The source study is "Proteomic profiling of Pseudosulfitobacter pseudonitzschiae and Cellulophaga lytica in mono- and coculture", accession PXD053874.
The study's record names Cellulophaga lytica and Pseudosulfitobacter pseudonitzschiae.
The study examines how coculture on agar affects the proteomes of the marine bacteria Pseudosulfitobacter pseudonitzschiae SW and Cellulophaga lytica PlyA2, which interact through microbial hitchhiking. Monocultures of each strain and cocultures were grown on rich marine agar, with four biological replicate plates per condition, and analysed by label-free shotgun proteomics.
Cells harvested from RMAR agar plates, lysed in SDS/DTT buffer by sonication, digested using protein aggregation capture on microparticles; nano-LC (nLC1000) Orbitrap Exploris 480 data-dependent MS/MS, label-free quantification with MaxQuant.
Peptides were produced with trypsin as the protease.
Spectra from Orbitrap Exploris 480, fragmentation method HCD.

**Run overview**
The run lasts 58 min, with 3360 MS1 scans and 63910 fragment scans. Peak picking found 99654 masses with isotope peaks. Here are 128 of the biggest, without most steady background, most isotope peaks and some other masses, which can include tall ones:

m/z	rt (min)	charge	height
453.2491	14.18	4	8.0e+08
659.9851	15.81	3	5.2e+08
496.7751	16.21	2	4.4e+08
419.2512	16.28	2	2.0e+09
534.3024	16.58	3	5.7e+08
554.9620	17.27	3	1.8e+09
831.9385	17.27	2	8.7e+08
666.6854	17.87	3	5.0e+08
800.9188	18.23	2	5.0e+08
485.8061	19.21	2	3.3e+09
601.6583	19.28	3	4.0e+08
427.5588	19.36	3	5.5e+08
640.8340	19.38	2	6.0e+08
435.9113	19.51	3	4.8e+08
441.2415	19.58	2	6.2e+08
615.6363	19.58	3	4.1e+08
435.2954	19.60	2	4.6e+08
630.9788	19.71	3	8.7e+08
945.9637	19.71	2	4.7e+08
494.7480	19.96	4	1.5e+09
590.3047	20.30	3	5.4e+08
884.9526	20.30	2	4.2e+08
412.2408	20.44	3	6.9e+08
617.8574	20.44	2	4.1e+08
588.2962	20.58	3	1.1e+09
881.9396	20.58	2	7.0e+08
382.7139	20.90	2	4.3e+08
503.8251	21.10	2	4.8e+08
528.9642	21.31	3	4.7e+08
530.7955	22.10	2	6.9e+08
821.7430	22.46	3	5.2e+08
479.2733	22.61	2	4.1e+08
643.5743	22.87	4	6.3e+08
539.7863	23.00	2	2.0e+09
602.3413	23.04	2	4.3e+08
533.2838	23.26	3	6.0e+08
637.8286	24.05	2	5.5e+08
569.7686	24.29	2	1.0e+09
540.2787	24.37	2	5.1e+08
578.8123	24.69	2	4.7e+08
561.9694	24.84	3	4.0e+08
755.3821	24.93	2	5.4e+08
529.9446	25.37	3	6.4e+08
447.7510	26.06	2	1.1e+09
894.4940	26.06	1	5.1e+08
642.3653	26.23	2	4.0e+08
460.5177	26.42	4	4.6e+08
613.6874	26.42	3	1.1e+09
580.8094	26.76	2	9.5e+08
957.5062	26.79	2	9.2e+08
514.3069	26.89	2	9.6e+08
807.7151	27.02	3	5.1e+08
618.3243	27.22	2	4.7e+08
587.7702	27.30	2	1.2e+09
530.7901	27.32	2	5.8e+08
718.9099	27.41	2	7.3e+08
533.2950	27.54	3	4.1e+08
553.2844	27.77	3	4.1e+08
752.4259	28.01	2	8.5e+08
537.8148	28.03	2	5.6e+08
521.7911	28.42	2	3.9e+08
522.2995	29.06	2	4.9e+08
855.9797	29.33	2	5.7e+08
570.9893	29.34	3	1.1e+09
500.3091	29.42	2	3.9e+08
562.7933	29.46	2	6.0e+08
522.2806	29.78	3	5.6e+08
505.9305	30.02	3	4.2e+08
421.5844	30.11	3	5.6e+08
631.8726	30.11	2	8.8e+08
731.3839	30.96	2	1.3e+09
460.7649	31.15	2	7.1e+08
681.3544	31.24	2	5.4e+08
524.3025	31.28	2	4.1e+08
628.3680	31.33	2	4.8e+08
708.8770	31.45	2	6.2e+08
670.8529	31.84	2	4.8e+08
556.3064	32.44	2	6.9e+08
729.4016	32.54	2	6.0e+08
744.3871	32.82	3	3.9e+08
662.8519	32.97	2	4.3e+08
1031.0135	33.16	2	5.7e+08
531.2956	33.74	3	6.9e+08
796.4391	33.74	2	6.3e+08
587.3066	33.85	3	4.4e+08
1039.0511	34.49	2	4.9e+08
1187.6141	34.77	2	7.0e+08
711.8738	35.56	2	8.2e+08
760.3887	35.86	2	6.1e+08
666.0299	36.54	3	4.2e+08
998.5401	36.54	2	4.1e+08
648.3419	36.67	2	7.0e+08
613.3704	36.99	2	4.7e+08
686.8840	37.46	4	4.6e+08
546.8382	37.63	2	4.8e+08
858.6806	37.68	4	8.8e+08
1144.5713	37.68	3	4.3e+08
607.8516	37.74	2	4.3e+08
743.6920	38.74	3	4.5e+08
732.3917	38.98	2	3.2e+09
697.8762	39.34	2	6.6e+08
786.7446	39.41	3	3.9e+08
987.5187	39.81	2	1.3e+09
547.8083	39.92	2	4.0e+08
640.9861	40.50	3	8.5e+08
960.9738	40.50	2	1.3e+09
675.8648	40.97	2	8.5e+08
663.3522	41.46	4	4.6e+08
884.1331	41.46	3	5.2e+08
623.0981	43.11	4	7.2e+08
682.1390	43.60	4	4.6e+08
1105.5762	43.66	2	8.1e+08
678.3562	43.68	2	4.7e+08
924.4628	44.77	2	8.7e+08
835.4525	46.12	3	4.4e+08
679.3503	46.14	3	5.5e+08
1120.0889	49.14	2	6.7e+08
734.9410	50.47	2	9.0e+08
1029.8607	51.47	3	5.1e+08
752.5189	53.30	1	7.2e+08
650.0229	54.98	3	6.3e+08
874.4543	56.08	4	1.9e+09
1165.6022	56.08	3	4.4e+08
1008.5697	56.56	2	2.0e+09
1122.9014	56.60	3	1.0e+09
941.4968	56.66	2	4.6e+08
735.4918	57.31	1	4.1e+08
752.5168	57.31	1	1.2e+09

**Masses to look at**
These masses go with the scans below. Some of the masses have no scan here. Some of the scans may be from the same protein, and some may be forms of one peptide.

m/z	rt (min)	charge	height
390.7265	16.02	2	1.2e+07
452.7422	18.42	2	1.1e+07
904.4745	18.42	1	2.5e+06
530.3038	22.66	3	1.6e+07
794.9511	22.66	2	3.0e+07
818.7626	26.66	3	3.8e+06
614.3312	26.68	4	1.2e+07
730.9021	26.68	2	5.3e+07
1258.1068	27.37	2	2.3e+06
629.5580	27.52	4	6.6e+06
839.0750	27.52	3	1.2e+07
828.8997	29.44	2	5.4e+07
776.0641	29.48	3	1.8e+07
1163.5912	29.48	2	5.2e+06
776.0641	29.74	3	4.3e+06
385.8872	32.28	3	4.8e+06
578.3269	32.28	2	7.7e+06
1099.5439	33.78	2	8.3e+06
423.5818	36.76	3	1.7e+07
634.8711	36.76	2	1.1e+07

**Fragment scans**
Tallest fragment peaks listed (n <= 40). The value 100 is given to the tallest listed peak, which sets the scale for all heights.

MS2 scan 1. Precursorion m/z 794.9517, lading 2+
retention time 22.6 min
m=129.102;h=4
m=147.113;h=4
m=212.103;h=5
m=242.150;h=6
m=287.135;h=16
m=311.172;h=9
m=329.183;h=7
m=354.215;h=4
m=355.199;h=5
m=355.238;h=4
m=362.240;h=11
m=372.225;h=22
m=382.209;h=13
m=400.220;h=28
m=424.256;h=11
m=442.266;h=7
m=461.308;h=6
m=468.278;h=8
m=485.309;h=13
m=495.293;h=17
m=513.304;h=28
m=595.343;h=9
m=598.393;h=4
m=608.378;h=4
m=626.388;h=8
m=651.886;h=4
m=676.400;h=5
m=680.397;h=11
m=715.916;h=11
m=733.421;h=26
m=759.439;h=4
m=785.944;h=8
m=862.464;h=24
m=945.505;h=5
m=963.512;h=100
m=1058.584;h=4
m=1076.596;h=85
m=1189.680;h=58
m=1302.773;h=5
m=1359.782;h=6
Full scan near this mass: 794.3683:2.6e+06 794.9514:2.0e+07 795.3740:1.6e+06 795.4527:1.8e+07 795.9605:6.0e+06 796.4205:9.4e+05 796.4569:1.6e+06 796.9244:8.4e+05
Hits: {"ASAGLLITEGSQVSKK": 0.99}
Peak annotations: y9 (963.51), y10 (1076.60), y11 (1189.68), b5 (400.22), b6 (513.30), y7 (733.42), y8 (862.46), a5 (372.23), b6-18 (495.29), b4 (287.14), b5-18 (382.21), a6 (485.31), y14(2+) (715.92), y3 (362.24), y13(2+) (680.40), y11(2+) (595.34), precursor-18(2+) (785.94), b7 (626.39), internal-SAGL (329.18), y4 (461.31), y13 (1359.78), internal-AGL (242.15), y6 (676.40), b3-18 (212.10), y12 (1302.77), y9-18 (945.51), y1 (147.11), y10-18 (1058.58), y12(2+) (651.89), y1-18 (129.10), a7 (598.39), b7-18 (608.38)

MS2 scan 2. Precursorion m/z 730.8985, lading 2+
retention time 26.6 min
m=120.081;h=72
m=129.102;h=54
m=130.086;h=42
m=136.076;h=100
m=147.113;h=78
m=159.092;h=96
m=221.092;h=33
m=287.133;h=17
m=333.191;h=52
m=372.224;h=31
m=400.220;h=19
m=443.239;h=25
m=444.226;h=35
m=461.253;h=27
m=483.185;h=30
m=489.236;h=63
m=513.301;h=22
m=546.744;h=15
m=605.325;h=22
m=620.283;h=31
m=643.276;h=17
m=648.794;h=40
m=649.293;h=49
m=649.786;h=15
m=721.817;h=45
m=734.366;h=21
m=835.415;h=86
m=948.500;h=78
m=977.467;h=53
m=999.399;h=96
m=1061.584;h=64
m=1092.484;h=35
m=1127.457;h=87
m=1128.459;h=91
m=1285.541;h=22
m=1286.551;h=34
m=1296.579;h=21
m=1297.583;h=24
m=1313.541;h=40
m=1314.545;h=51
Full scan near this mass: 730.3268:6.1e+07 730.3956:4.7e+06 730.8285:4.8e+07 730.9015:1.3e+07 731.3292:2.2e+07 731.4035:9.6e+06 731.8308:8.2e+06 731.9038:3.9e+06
Against scan 1, the neutral mass is about 128.11 Da lighter. Recurring here: scan 1's b4, b5, b6 and y1. Shifted by that mass: scan 1's y7 to 605.33 (y6 here), y8 to 734.37 (y7 here), y9 to 835.42 (y8 here), y10 to 948.50 (y9 here), y11 to 1061.58 (y10 here).
Hits: {"ASAGLLITEGSQVSK": 0.90}
Peak annotations: y8 (835.42), y1 (147.11), y9 (948.50), y10 (1061.58), y1-18 (129.10), y1-17 (130.09), a5 (372.22), y6 (605.33), b6 (513.30), y7 (734.37), b5 (400.22), b4 (287.13)
Likely co-fragmented peptide: YGFDGMRGDQWK [z=2] - b2 (221.09), y2 (333.19), y3 (461.25), b4 (483.19), y8 (977.47), b9 (999.40), y9 (1092.48), b10 (1127.46), y11 (1296.58), b11 (1313.54)

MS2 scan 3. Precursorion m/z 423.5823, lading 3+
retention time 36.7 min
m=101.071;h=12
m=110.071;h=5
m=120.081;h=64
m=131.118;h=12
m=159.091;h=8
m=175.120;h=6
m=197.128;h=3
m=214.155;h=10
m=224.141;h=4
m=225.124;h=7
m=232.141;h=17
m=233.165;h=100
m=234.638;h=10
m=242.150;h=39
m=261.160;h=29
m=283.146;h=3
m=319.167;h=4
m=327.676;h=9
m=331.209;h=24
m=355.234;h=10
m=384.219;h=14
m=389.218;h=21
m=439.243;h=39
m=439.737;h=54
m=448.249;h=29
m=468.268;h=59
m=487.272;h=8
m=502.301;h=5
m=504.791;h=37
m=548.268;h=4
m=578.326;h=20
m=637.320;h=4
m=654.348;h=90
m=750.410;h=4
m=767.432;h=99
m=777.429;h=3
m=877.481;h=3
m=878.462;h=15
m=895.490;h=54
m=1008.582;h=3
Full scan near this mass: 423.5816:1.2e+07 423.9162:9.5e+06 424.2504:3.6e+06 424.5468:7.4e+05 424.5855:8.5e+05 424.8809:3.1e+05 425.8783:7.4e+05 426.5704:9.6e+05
Hits: {"IFIQLWHVGR": 0.99}
Peak annotations: a2 (233.17), y6 (767.43), y5 (654.35), immonium F (120.08), y4 (468.27), y7-17(2+) (439.74), y7 (895.49), internal-IQ (242.15), y8(2+) (504.79), y7(2+) (448.25), b2 (261.16), y3 (331.21), internal-FIQ (389.22), y9(2+) (578.33), y2 (232.14), y7-17 (878.46), y6(2+) (384.22), immonium Q (101.07), internal-IQL (355.23), y4(2+) (234.64), internal-IQ-28 (214.16), y5(2+) (327.68), immonium W (159.09), y1 (175.12), immonium H (110.07), b4 (502.30), y5-17(2+) (319.17), y5-17 (637.32), y6-17 (750.41), y8 (1008.58)

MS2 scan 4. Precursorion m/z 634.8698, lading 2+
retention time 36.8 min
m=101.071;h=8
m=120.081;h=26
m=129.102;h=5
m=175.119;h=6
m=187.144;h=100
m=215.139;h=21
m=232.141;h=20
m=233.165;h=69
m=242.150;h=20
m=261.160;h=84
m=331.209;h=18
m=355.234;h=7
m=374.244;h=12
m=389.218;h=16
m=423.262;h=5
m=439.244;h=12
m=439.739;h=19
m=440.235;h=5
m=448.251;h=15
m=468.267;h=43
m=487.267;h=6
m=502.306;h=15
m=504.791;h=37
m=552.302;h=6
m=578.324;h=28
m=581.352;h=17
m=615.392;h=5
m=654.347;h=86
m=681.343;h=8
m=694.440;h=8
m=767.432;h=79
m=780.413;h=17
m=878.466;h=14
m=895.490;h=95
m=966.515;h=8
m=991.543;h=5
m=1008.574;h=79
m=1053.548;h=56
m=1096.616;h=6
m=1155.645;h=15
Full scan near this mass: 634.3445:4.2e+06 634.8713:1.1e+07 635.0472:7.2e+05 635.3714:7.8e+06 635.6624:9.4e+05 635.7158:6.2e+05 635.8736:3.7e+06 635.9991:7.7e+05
The same neutral mass as scan 3, in a different charge state and at about the same time. The peaks in common include scan 3's y4, y5, y6, y7, y7(2+), y8, y8(2+) and y9(2+).
Hits: {"IFIQLWHVGR": 0.99}
Peak annotations: y7 (895.49), y5 (654.35), b2 (261.16), y6 (767.43), y8 (1008.57), a2 (233.17), y4 (468.27), y8(2+) (504.79), y9(2+) (578.32), immonium F (120.08), internal-IQ (242.15), y2 (232.14), y7-17(2+) (439.74), y3 (331.21), internal-FIQ (389.22), b4 (502.31), y9 (1155.65), y7(2+) (448.25), y7-17 (878.47), b3 (374.24), immonium Q (101.07), internal-IQL (355.23), y1 (175.12), b5 (615.39), y8-17 (991.54)

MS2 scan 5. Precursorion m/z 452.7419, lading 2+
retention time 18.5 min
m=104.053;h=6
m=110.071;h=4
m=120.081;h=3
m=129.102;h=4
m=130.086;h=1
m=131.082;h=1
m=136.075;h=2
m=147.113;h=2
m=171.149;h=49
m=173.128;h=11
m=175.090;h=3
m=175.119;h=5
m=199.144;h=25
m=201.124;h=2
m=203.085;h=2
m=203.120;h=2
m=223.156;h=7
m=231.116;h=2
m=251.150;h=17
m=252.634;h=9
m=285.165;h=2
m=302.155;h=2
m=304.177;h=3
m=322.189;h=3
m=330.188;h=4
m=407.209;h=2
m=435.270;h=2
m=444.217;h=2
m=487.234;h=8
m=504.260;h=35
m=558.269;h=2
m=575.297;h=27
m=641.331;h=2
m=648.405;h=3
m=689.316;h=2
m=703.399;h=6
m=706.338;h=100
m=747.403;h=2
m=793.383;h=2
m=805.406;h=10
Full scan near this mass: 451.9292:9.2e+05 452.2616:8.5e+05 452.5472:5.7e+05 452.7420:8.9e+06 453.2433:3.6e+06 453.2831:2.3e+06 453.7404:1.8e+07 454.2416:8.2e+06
Hits: {"VVMAPMTR": 0.99}
Peak annotations: y6 (706.34), a2 (171.15), y4 (504.26), y5 (575.30), b2 (199.14), y7 (805.41), y4(2+) (252.63), y4-17 (487.23), immonium M (104.05), y1 (175.12), b3 (330.19), internal-MA-28 (175.09), internal-MA (203.09), y5-17 (558.27), internal-VM (231.12), internal-VM-28 (203.12), internal-VMA (302.16), y3 (407.21), y6-17 (689.32)

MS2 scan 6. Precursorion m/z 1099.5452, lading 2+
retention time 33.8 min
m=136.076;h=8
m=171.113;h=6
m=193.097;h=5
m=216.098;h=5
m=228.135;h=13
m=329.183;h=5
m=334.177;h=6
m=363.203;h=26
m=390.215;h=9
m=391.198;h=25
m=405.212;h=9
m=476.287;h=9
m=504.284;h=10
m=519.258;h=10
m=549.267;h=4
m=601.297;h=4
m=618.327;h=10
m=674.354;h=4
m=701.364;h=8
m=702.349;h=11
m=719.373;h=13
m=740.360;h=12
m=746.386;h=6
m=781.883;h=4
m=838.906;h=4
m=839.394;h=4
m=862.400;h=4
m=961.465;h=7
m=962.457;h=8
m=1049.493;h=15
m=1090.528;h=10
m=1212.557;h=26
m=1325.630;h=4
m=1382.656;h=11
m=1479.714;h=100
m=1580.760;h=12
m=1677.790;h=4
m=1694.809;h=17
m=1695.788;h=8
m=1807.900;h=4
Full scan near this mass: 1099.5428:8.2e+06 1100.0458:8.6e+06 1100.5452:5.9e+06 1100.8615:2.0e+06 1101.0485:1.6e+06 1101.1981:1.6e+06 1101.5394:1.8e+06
Hits: {"AVGYINTPGIYSSEQVEGWK": 0.99}
Peak annotations: y13 (1479.71), y10 (1212.56), a4 (363.20), b4 (391.20), y15 (1694.81), y9 (1049.49), b3 (228.14), b7 (719.37), b15 (1580.76), y13(2+) (740.36), b7-17 (702.35), y12 (1382.66), y4 (519.26), b5 (504.28), b6 (618.33), precursor-18(2+) (1090.53), y3 (390.22), a5 (476.29), b7-18 (701.36), y8 (962.46), immonium Y (136.08), internal-GYI (334.18), y6 (746.39), b2 (171.11), internal-NT (216.10), internal-INT (329.18), y11 (1325.63), y15-18(2+) (838.91), b6-17 (601.30), y16 (1807.90), y15-17(2+) (839.39), y15-17 (1677.79), y14-18(2+) (781.88)

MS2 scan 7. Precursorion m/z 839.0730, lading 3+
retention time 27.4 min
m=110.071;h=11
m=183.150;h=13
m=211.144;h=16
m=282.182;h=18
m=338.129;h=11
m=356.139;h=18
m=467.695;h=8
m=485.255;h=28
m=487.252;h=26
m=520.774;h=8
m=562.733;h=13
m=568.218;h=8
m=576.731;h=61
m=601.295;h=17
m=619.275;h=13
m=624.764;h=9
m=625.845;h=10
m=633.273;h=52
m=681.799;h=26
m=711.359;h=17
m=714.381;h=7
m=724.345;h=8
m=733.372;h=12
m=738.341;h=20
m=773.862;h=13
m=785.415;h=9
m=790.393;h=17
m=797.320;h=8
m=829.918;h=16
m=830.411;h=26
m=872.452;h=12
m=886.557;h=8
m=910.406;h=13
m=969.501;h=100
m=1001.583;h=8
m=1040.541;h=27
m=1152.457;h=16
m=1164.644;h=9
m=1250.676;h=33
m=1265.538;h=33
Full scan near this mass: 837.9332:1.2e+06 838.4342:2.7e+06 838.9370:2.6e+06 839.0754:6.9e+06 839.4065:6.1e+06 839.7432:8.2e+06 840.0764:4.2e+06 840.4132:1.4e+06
Hits: {"MSHPDFHNGELPLAPSAINPNEK": 0.99}
Peak annotations: y9 (969.50), b10(2+) (576.73), b11(2+) (633.27), b11 (1265.54), y12 (1250.68), y9(2+) (485.26), y10 (1040.54), y4 (487.25), b12(2+) (681.80), b13(2+) (738.34), b3 (356.14), internal-PLA (282.18), y5 (601.30), b10 (1152.46), internal-LP (211.14), internal-LP-28 (183.15), b14(2+) (773.86), y8 (872.45), immonium H (110.07), b3-18 (338.13), y12(2+) (625.85), b11-17(2+) (624.76), y7 (785.42), b5 (568.22), y10(2+) (520.77), y6 (714.38)

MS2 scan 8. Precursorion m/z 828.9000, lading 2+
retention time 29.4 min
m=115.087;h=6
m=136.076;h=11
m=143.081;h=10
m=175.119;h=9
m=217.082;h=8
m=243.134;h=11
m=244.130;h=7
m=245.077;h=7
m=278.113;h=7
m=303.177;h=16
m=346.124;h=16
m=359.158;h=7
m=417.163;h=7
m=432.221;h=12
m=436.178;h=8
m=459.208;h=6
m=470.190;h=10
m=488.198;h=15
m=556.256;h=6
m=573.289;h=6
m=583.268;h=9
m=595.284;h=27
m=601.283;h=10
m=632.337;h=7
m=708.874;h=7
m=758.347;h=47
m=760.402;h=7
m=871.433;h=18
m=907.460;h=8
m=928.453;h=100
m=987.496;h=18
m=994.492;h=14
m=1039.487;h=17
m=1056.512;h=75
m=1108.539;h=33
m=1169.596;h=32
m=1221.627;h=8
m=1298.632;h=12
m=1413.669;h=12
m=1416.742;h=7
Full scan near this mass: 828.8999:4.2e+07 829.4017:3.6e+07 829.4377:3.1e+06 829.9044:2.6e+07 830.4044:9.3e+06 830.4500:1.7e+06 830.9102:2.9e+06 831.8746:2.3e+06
Hits: {"AATDELQGLYYEQR": 0.99}
Peak annotations: y7 (928.45), y8 (1056.51), y5 (758.35), y9 (1169.60), y4 (595.28), y6 (871.43), y8-17 (1039.49), y2 (303.18), internal-TDE (346.12), b5 (488.20), y11 (1413.67), y3 (432.22), y10 (1298.63), internal-EL (243.13), immonium Y (136.08), b5-18 (470.19), b6 (601.28), b2 (143.08), y1 (175.12), b6-18 (583.27), internal-TD (217.08), b4 (359.16), internal-DE (245.08), b3 (244.13), internal-ATDE (417.16), a2 (115.09), internal-TDEL (459.21), a6 (573.29)

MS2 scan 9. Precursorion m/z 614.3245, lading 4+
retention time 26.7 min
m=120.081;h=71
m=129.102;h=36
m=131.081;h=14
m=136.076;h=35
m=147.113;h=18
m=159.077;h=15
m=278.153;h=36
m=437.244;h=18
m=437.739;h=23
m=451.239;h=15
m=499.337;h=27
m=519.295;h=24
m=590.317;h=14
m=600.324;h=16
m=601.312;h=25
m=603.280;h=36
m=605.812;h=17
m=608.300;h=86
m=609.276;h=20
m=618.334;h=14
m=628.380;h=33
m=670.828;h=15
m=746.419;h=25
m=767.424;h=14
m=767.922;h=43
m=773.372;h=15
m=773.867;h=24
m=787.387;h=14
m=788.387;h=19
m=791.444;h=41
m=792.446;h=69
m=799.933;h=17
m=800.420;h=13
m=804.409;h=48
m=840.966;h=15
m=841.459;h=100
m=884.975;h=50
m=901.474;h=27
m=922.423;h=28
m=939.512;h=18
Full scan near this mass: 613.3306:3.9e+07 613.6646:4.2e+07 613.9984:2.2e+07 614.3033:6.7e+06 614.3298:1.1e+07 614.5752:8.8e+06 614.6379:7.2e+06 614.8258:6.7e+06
Hits: {"KAVGYINTPGIYSSEQVEGWKK": 0.90}
Peak annotations: y16(3+) (608.30), y14(2+) (804.41), y1-18 (129.10), immonium Y (136.08), b7 (746.42), b5 (519.30), y7(2+) (437.74), y1 (147.11), y11(2+) (670.83)
Likely co-fragmented peptide: ASFNRPNLFYEVRPK [z=3] - b2 (159.08), y4 (499.34), y5 (628.38), b7 (787.39), y6 (791.44)

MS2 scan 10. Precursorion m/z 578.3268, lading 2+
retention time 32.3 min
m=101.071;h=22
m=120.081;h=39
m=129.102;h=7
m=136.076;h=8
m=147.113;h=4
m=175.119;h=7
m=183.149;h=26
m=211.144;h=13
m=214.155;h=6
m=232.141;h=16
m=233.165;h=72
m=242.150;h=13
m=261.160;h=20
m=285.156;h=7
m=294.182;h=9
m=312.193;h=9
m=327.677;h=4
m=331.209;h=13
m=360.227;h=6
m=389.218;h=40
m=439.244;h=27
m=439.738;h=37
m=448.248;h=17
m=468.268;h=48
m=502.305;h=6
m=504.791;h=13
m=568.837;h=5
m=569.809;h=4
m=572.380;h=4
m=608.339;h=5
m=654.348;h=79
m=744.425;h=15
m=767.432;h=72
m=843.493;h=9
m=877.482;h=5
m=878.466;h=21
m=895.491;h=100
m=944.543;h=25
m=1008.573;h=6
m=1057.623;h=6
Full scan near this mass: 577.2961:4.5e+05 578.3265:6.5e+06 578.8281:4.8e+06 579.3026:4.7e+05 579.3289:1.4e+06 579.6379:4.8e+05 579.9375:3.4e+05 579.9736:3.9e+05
Against scan 4, the neutral mass is about 113.09 Da lighter. The peaks in common include that scan's y3, y4, y5, y6, y7, y7(2+), y8 and y8(2+). Shifted by that mass: scan 4's b3 to 261.16 (b2 here), b4 to 389.22 (b3 here), b5 to 502.31 (b4 here).
Hits: {"FIQLWHVGR": 0.99}
Peak annotations: y7 (895.49), y5 (654.35), a2 (233.17), y6 (767.43), y4 (468.27), b3 (389.22), immonium F (120.08), y7-17(2+) (439.74), immonium Q (101.07), y7-17 (878.47), b2 (261.16), y7(2+) (448.25), y2 (232.14), y8(2+) (504.79), y3 (331.21), internal-IQ (242.15), y1 (175.12), b4 (502.31), internal-IQ-28 (214.16), y8 (1008.57), precursor-17(2+) (569.81), y5(2+) (327.68)

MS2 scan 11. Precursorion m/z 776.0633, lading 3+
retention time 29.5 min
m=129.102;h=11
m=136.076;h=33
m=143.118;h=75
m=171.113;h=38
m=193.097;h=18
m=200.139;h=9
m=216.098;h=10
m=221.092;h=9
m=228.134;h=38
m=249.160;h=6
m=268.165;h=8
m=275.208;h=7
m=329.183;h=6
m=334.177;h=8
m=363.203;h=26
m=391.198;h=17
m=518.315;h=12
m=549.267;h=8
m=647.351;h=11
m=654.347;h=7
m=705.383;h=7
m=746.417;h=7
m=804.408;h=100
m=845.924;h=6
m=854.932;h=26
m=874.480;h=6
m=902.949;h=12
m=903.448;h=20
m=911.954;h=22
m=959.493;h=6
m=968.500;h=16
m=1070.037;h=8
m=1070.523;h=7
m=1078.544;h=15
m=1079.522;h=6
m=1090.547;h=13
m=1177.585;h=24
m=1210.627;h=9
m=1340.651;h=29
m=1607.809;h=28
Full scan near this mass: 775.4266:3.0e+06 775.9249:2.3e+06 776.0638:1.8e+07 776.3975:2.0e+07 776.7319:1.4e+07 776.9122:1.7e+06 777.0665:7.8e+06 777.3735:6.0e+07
Relative to scan 6, this peptide measures about 128.09 Da heavier. The peaks in common include that scan's b2, b3 and b4. Shifted by that mass: scan 6's y3 to 518.32 (y4 here), y4 to 647.35 (y5 here), y6 to 874.48 (y7 here), y8 to 1090.55 (y9 here), y9 to 1177.59 (y10 here).
Hits: {"AVGYINTPGIYSSEQVEGWKK": 0.99}
Peak annotations: y14(2+) (804.41), a2 (143.12), b3 (228.13), b2 (171.11), immonium Y (136.08), y11 (1340.65), y14 (1607.81), a4 (363.20), y15(2+) (854.93), y10 (1177.59), y16(2+) (911.95), y16-17(2+) (903.45), internal-GY-28 (193.10), b4 (391.20), y17(2+) (968.50), y19(2+) (1078.54), y9 (1090.55), y16-18(2+) (902.95), y4 (518.32), y5 (647.35), y1-18 (129.10), internal-NT (216.10), internal-GY (221.09), a3 (200.14), internal-PGI (268.17), internal-GYI (334.18), y2 (275.21), y6 (746.42), y7 (874.48), y15-18(2+) (845.92), internal-INT (329.18), y17-18(2+) (959.49)

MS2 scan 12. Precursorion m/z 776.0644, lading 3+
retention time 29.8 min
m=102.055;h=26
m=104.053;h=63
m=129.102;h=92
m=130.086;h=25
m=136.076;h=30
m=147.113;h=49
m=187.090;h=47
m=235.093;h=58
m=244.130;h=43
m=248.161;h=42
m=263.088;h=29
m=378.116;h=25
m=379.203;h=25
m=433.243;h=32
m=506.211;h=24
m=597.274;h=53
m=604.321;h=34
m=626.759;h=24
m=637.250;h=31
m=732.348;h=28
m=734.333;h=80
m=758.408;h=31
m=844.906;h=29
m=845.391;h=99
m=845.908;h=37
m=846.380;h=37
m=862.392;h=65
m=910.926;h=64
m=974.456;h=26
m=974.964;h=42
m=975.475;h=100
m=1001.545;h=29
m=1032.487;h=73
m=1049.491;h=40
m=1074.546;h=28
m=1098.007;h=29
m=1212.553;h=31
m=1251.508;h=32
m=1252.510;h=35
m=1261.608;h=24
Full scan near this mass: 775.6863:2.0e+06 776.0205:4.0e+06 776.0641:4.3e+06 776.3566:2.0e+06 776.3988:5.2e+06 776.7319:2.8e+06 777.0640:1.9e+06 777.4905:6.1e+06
Hits: {"KAVGYINTPGIYSSEQVEGWK": 0.60}
Peak annotations: y1-18 (129.10), y1 (147.11), y9 (1049.49), y10 (1212.55), immonium Y (136.08), b10 (1001.55), immonium E (102.06), y1-17 (130.09)

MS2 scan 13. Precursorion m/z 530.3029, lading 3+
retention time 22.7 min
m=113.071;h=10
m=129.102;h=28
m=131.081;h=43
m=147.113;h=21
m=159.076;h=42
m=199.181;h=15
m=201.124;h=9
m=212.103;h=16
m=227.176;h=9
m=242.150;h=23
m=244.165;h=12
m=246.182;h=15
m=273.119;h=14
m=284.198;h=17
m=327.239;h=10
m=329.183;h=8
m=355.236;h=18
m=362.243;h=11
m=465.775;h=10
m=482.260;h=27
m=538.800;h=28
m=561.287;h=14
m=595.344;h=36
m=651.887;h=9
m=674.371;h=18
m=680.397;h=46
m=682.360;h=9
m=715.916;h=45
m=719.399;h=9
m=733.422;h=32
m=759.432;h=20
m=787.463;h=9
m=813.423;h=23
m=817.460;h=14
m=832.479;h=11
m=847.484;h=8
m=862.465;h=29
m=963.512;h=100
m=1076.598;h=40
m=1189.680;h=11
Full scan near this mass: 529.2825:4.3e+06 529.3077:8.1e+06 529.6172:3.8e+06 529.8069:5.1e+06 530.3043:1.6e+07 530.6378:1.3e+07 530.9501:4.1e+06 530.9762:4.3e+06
The same neutral mass as scan 1, at another charge and at about the same time. The peaks in common include scan 1's y8, y9, y10, y11, y11(2+), y12(2+), y13(2+) and y14(2+).
Hits: {"ASAGLLITEGSQVSKK": 0.99}
Peak annotations: y9 (963.51), y13(2+) (680.40), y14(2+) (715.92), a2 (131.08), b2 (159.08), y10 (1076.60), y11(2+) (595.34), y7 (733.42), y8 (862.47), y10(2+) (538.80), y1-18 (129.10), y9(2+) (482.26), internal-AGL (242.15), y1 (147.11), y15(2+) (759.43), internal-AGLL (355.24), internal-GLL (284.20), b3-18 (212.10), internal-LL-28 (199.18), internal-GSQ (273.12), y3 (362.24), y11 (1189.68), internal-LL (227.18), y12(2+) (651.89), internal-SAGL (329.18)

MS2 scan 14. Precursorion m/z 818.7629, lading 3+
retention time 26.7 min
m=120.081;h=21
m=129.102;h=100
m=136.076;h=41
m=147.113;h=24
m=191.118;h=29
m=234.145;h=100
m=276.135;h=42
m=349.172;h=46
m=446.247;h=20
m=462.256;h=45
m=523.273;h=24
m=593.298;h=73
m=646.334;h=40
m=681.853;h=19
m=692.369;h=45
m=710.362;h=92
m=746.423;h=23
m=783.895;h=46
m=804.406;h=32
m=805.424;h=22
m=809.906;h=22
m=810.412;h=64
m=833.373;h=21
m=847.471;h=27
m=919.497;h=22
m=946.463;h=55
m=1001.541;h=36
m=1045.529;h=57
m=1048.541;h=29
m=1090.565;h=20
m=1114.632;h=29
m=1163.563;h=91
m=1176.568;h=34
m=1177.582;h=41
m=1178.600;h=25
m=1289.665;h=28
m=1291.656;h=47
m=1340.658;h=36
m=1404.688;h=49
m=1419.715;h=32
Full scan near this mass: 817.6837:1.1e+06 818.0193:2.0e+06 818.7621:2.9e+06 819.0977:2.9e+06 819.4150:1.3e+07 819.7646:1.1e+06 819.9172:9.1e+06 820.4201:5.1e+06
Same neutral mass as scan 9, in a different charge state and at about the same time. Shared peaks include scan 9's b7, y1 and y14(2+).
Hits: {"KAVGYINTPGIYSSEQVEGWKK": 0.90}
Peak annotations: y1-18 (129.10), immonium Y (136.08), y10 (1177.58), b10 (1001.54), y11 (1340.66), y14(2+) (804.41), b11 (1114.63), b8 (847.47), y1 (147.11), b7 (746.42), y9 (1090.57)
Likely co-fragmented peptide: AFGAKDENIVMLDSK [z=2] - y2 (234.15), b3 (276.14), y3 (349.17), y4 (462.26), y5 (593.30), y6 (692.37), y8 (919.50), b9 (946.46), b10 (1045.53), y9 (1048.54), y10 (1163.56), b12 (1289.67), y11 (1291.66), b13 (1404.69), y13 (1419.72)

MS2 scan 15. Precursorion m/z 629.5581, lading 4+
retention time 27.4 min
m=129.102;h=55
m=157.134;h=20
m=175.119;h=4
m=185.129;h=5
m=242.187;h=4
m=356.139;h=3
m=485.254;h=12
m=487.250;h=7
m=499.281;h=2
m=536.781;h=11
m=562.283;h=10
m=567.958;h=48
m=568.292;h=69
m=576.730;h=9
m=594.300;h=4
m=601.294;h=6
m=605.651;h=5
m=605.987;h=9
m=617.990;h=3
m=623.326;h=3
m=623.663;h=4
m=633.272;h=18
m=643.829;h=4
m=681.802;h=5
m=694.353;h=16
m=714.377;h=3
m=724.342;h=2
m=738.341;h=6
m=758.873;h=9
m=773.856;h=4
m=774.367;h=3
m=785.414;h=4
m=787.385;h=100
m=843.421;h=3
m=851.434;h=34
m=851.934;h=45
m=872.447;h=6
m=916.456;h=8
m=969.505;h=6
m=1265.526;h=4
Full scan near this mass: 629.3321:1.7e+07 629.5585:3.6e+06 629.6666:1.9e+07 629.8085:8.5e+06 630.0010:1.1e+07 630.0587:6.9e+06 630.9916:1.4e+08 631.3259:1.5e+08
Same neutral mass as scan 7, in a different charge state and at about the same time. The peaks in common include scan 7's b14(2+), y4, y5, y6, y7, y8, y9 and y9(2+).
Hits: {"MSHPDFHNGELPLAPSAINPNEK": 0.99}
Peak annotations: y1-18 (129.10), b11(2+) (633.27), y9(2+) (485.25), b10(2+) (576.73), y4 (487.25), y8 (872.45), b13(2+) (738.34), y9 (969.51), y5 (601.29), b12(2+) (681.80), b14(2+) (773.86), y7 (785.41), b11 (1265.53), y6 (714.38), b3 (356.14)

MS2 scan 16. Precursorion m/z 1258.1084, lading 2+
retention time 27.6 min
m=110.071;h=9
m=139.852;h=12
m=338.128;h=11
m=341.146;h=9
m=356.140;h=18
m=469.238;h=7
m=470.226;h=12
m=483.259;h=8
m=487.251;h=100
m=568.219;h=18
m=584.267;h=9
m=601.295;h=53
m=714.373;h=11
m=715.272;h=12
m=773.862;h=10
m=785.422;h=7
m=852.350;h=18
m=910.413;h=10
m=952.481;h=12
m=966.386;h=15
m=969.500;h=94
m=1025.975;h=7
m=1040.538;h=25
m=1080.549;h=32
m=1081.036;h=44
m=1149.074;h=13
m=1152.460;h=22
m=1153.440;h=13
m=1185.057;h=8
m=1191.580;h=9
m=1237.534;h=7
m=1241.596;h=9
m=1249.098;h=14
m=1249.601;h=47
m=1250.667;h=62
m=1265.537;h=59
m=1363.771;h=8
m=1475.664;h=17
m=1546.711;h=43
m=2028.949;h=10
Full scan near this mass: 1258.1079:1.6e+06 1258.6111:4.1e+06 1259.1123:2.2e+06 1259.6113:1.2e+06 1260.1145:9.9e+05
Same neutral mass as scan 15, in a different charge state and at about the same time. Shared peaks include that scan's b3, b11, b14(2+), y4, y5, y6, y7 and y9.
Hits: {"MSHPDFHNGELPLAPSAINPNEK": 0.99}
Peak annotations: y4 (487.25), y9 (969.50), y12 (1250.67), b11 (1265.54), y5 (601.30), precursor-17(2+) (1249.60), b14 (1546.71), y20(2+) (1080.55), y10 (1040.54), b10 (1152.46), b5 (568.22), b7 (852.35), b3 (356.14), b13 (1475.66), b8 (966.39), precursor-18(2+) (1249.10), y21(2+) (1149.07), y4-17 (470.23), y9-17 (952.48), y6 (714.37), b3-18 (338.13), b19 (2028.95), b14(2+) (773.86), immonium H (110.07), y5-17 (584.27), internal-PNE (341.15), y13 (1363.77), b22(2+) (1185.06), internal-PSAIN (483.26), y7 (785.42), y4-18 (469.24)

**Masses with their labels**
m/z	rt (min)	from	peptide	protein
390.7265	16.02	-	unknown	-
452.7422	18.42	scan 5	VVMAPMTR	12-oxophytodienoate reductase (F0RBP5)
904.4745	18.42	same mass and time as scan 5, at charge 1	VVMAPMTR	12-oxophytodienoate reductase (F0RBP5)
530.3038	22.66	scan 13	ASAGLLITEGSQVSKK	12-oxophytodienoate reductase (F0RBP5)
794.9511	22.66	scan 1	ASAGLLITEGSQVSKK	12-oxophytodienoate reductase (F0RBP5)
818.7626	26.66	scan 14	KAVGYINTPGIYSSEQVEGWKK	12-oxophytodienoate reductase (F0RBP5)
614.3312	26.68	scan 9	KAVGYINTPGIYSSEQVEGWKK	12-oxophytodienoate reductase (F0RBP5)
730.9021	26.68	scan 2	ASAGLLITEGSQVSK	12-oxophytodienoate reductase (F0RBP5)
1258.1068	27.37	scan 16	MSHPDFHNGELPLAPSAINPNEK	12-oxophytodienoate reductase (F0RBP5)
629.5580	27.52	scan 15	MSHPDFHNGELPLAPSAINPNEK	12-oxophytodienoate reductase (F0RBP5)
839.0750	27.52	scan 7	MSHPDFHNGELPLAPSAINPNEK	12-oxophytodienoate reductase (F0RBP5)
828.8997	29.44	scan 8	AATDELQGLYYEQR	12-oxophytodienoate reductase (F0RBP5)
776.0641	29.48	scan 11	AVGYINTPGIYSSEQVEGWKK	12-oxophytodienoate reductase (F0RBP5)
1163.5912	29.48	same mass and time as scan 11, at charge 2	AVGYINTPGIYSSEQVEGWKK	12-oxophytodienoate reductase (F0RBP5)
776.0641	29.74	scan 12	KAVGYINTPGIYSSEQVEGWK (uncertain)	12-oxophytodienoate reductase (F0RBP5), if the peptide is right
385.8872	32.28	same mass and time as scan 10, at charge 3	FIQLWHVGR	12-oxophytodienoate reductase (F0RBP5)
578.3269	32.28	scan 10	FIQLWHVGR	12-oxophytodienoate reductase (F0RBP5)
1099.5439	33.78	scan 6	AVGYINTPGIYSSEQVEGWK	12-oxophytodienoate reductase (F0RBP5)
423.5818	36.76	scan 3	IFIQLWHVGR	12-oxophytodienoate reductase (F0RBP5)
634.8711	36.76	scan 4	IFIQLWHVGR	12-oxophytodienoate reductase (F0RBP5)

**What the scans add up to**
- Scans 1, 2, 3, 4, 5, 6, 7, 8, 9, 10, 11, 13, 14, 15 and 16: 10 peptides of 12-oxophytodienoate reductase (Celly_2878, F0RBP5). These scans cover residues 20-27, 36-86 and 98-130 of its 364 residues. Scan 12 may belong here too.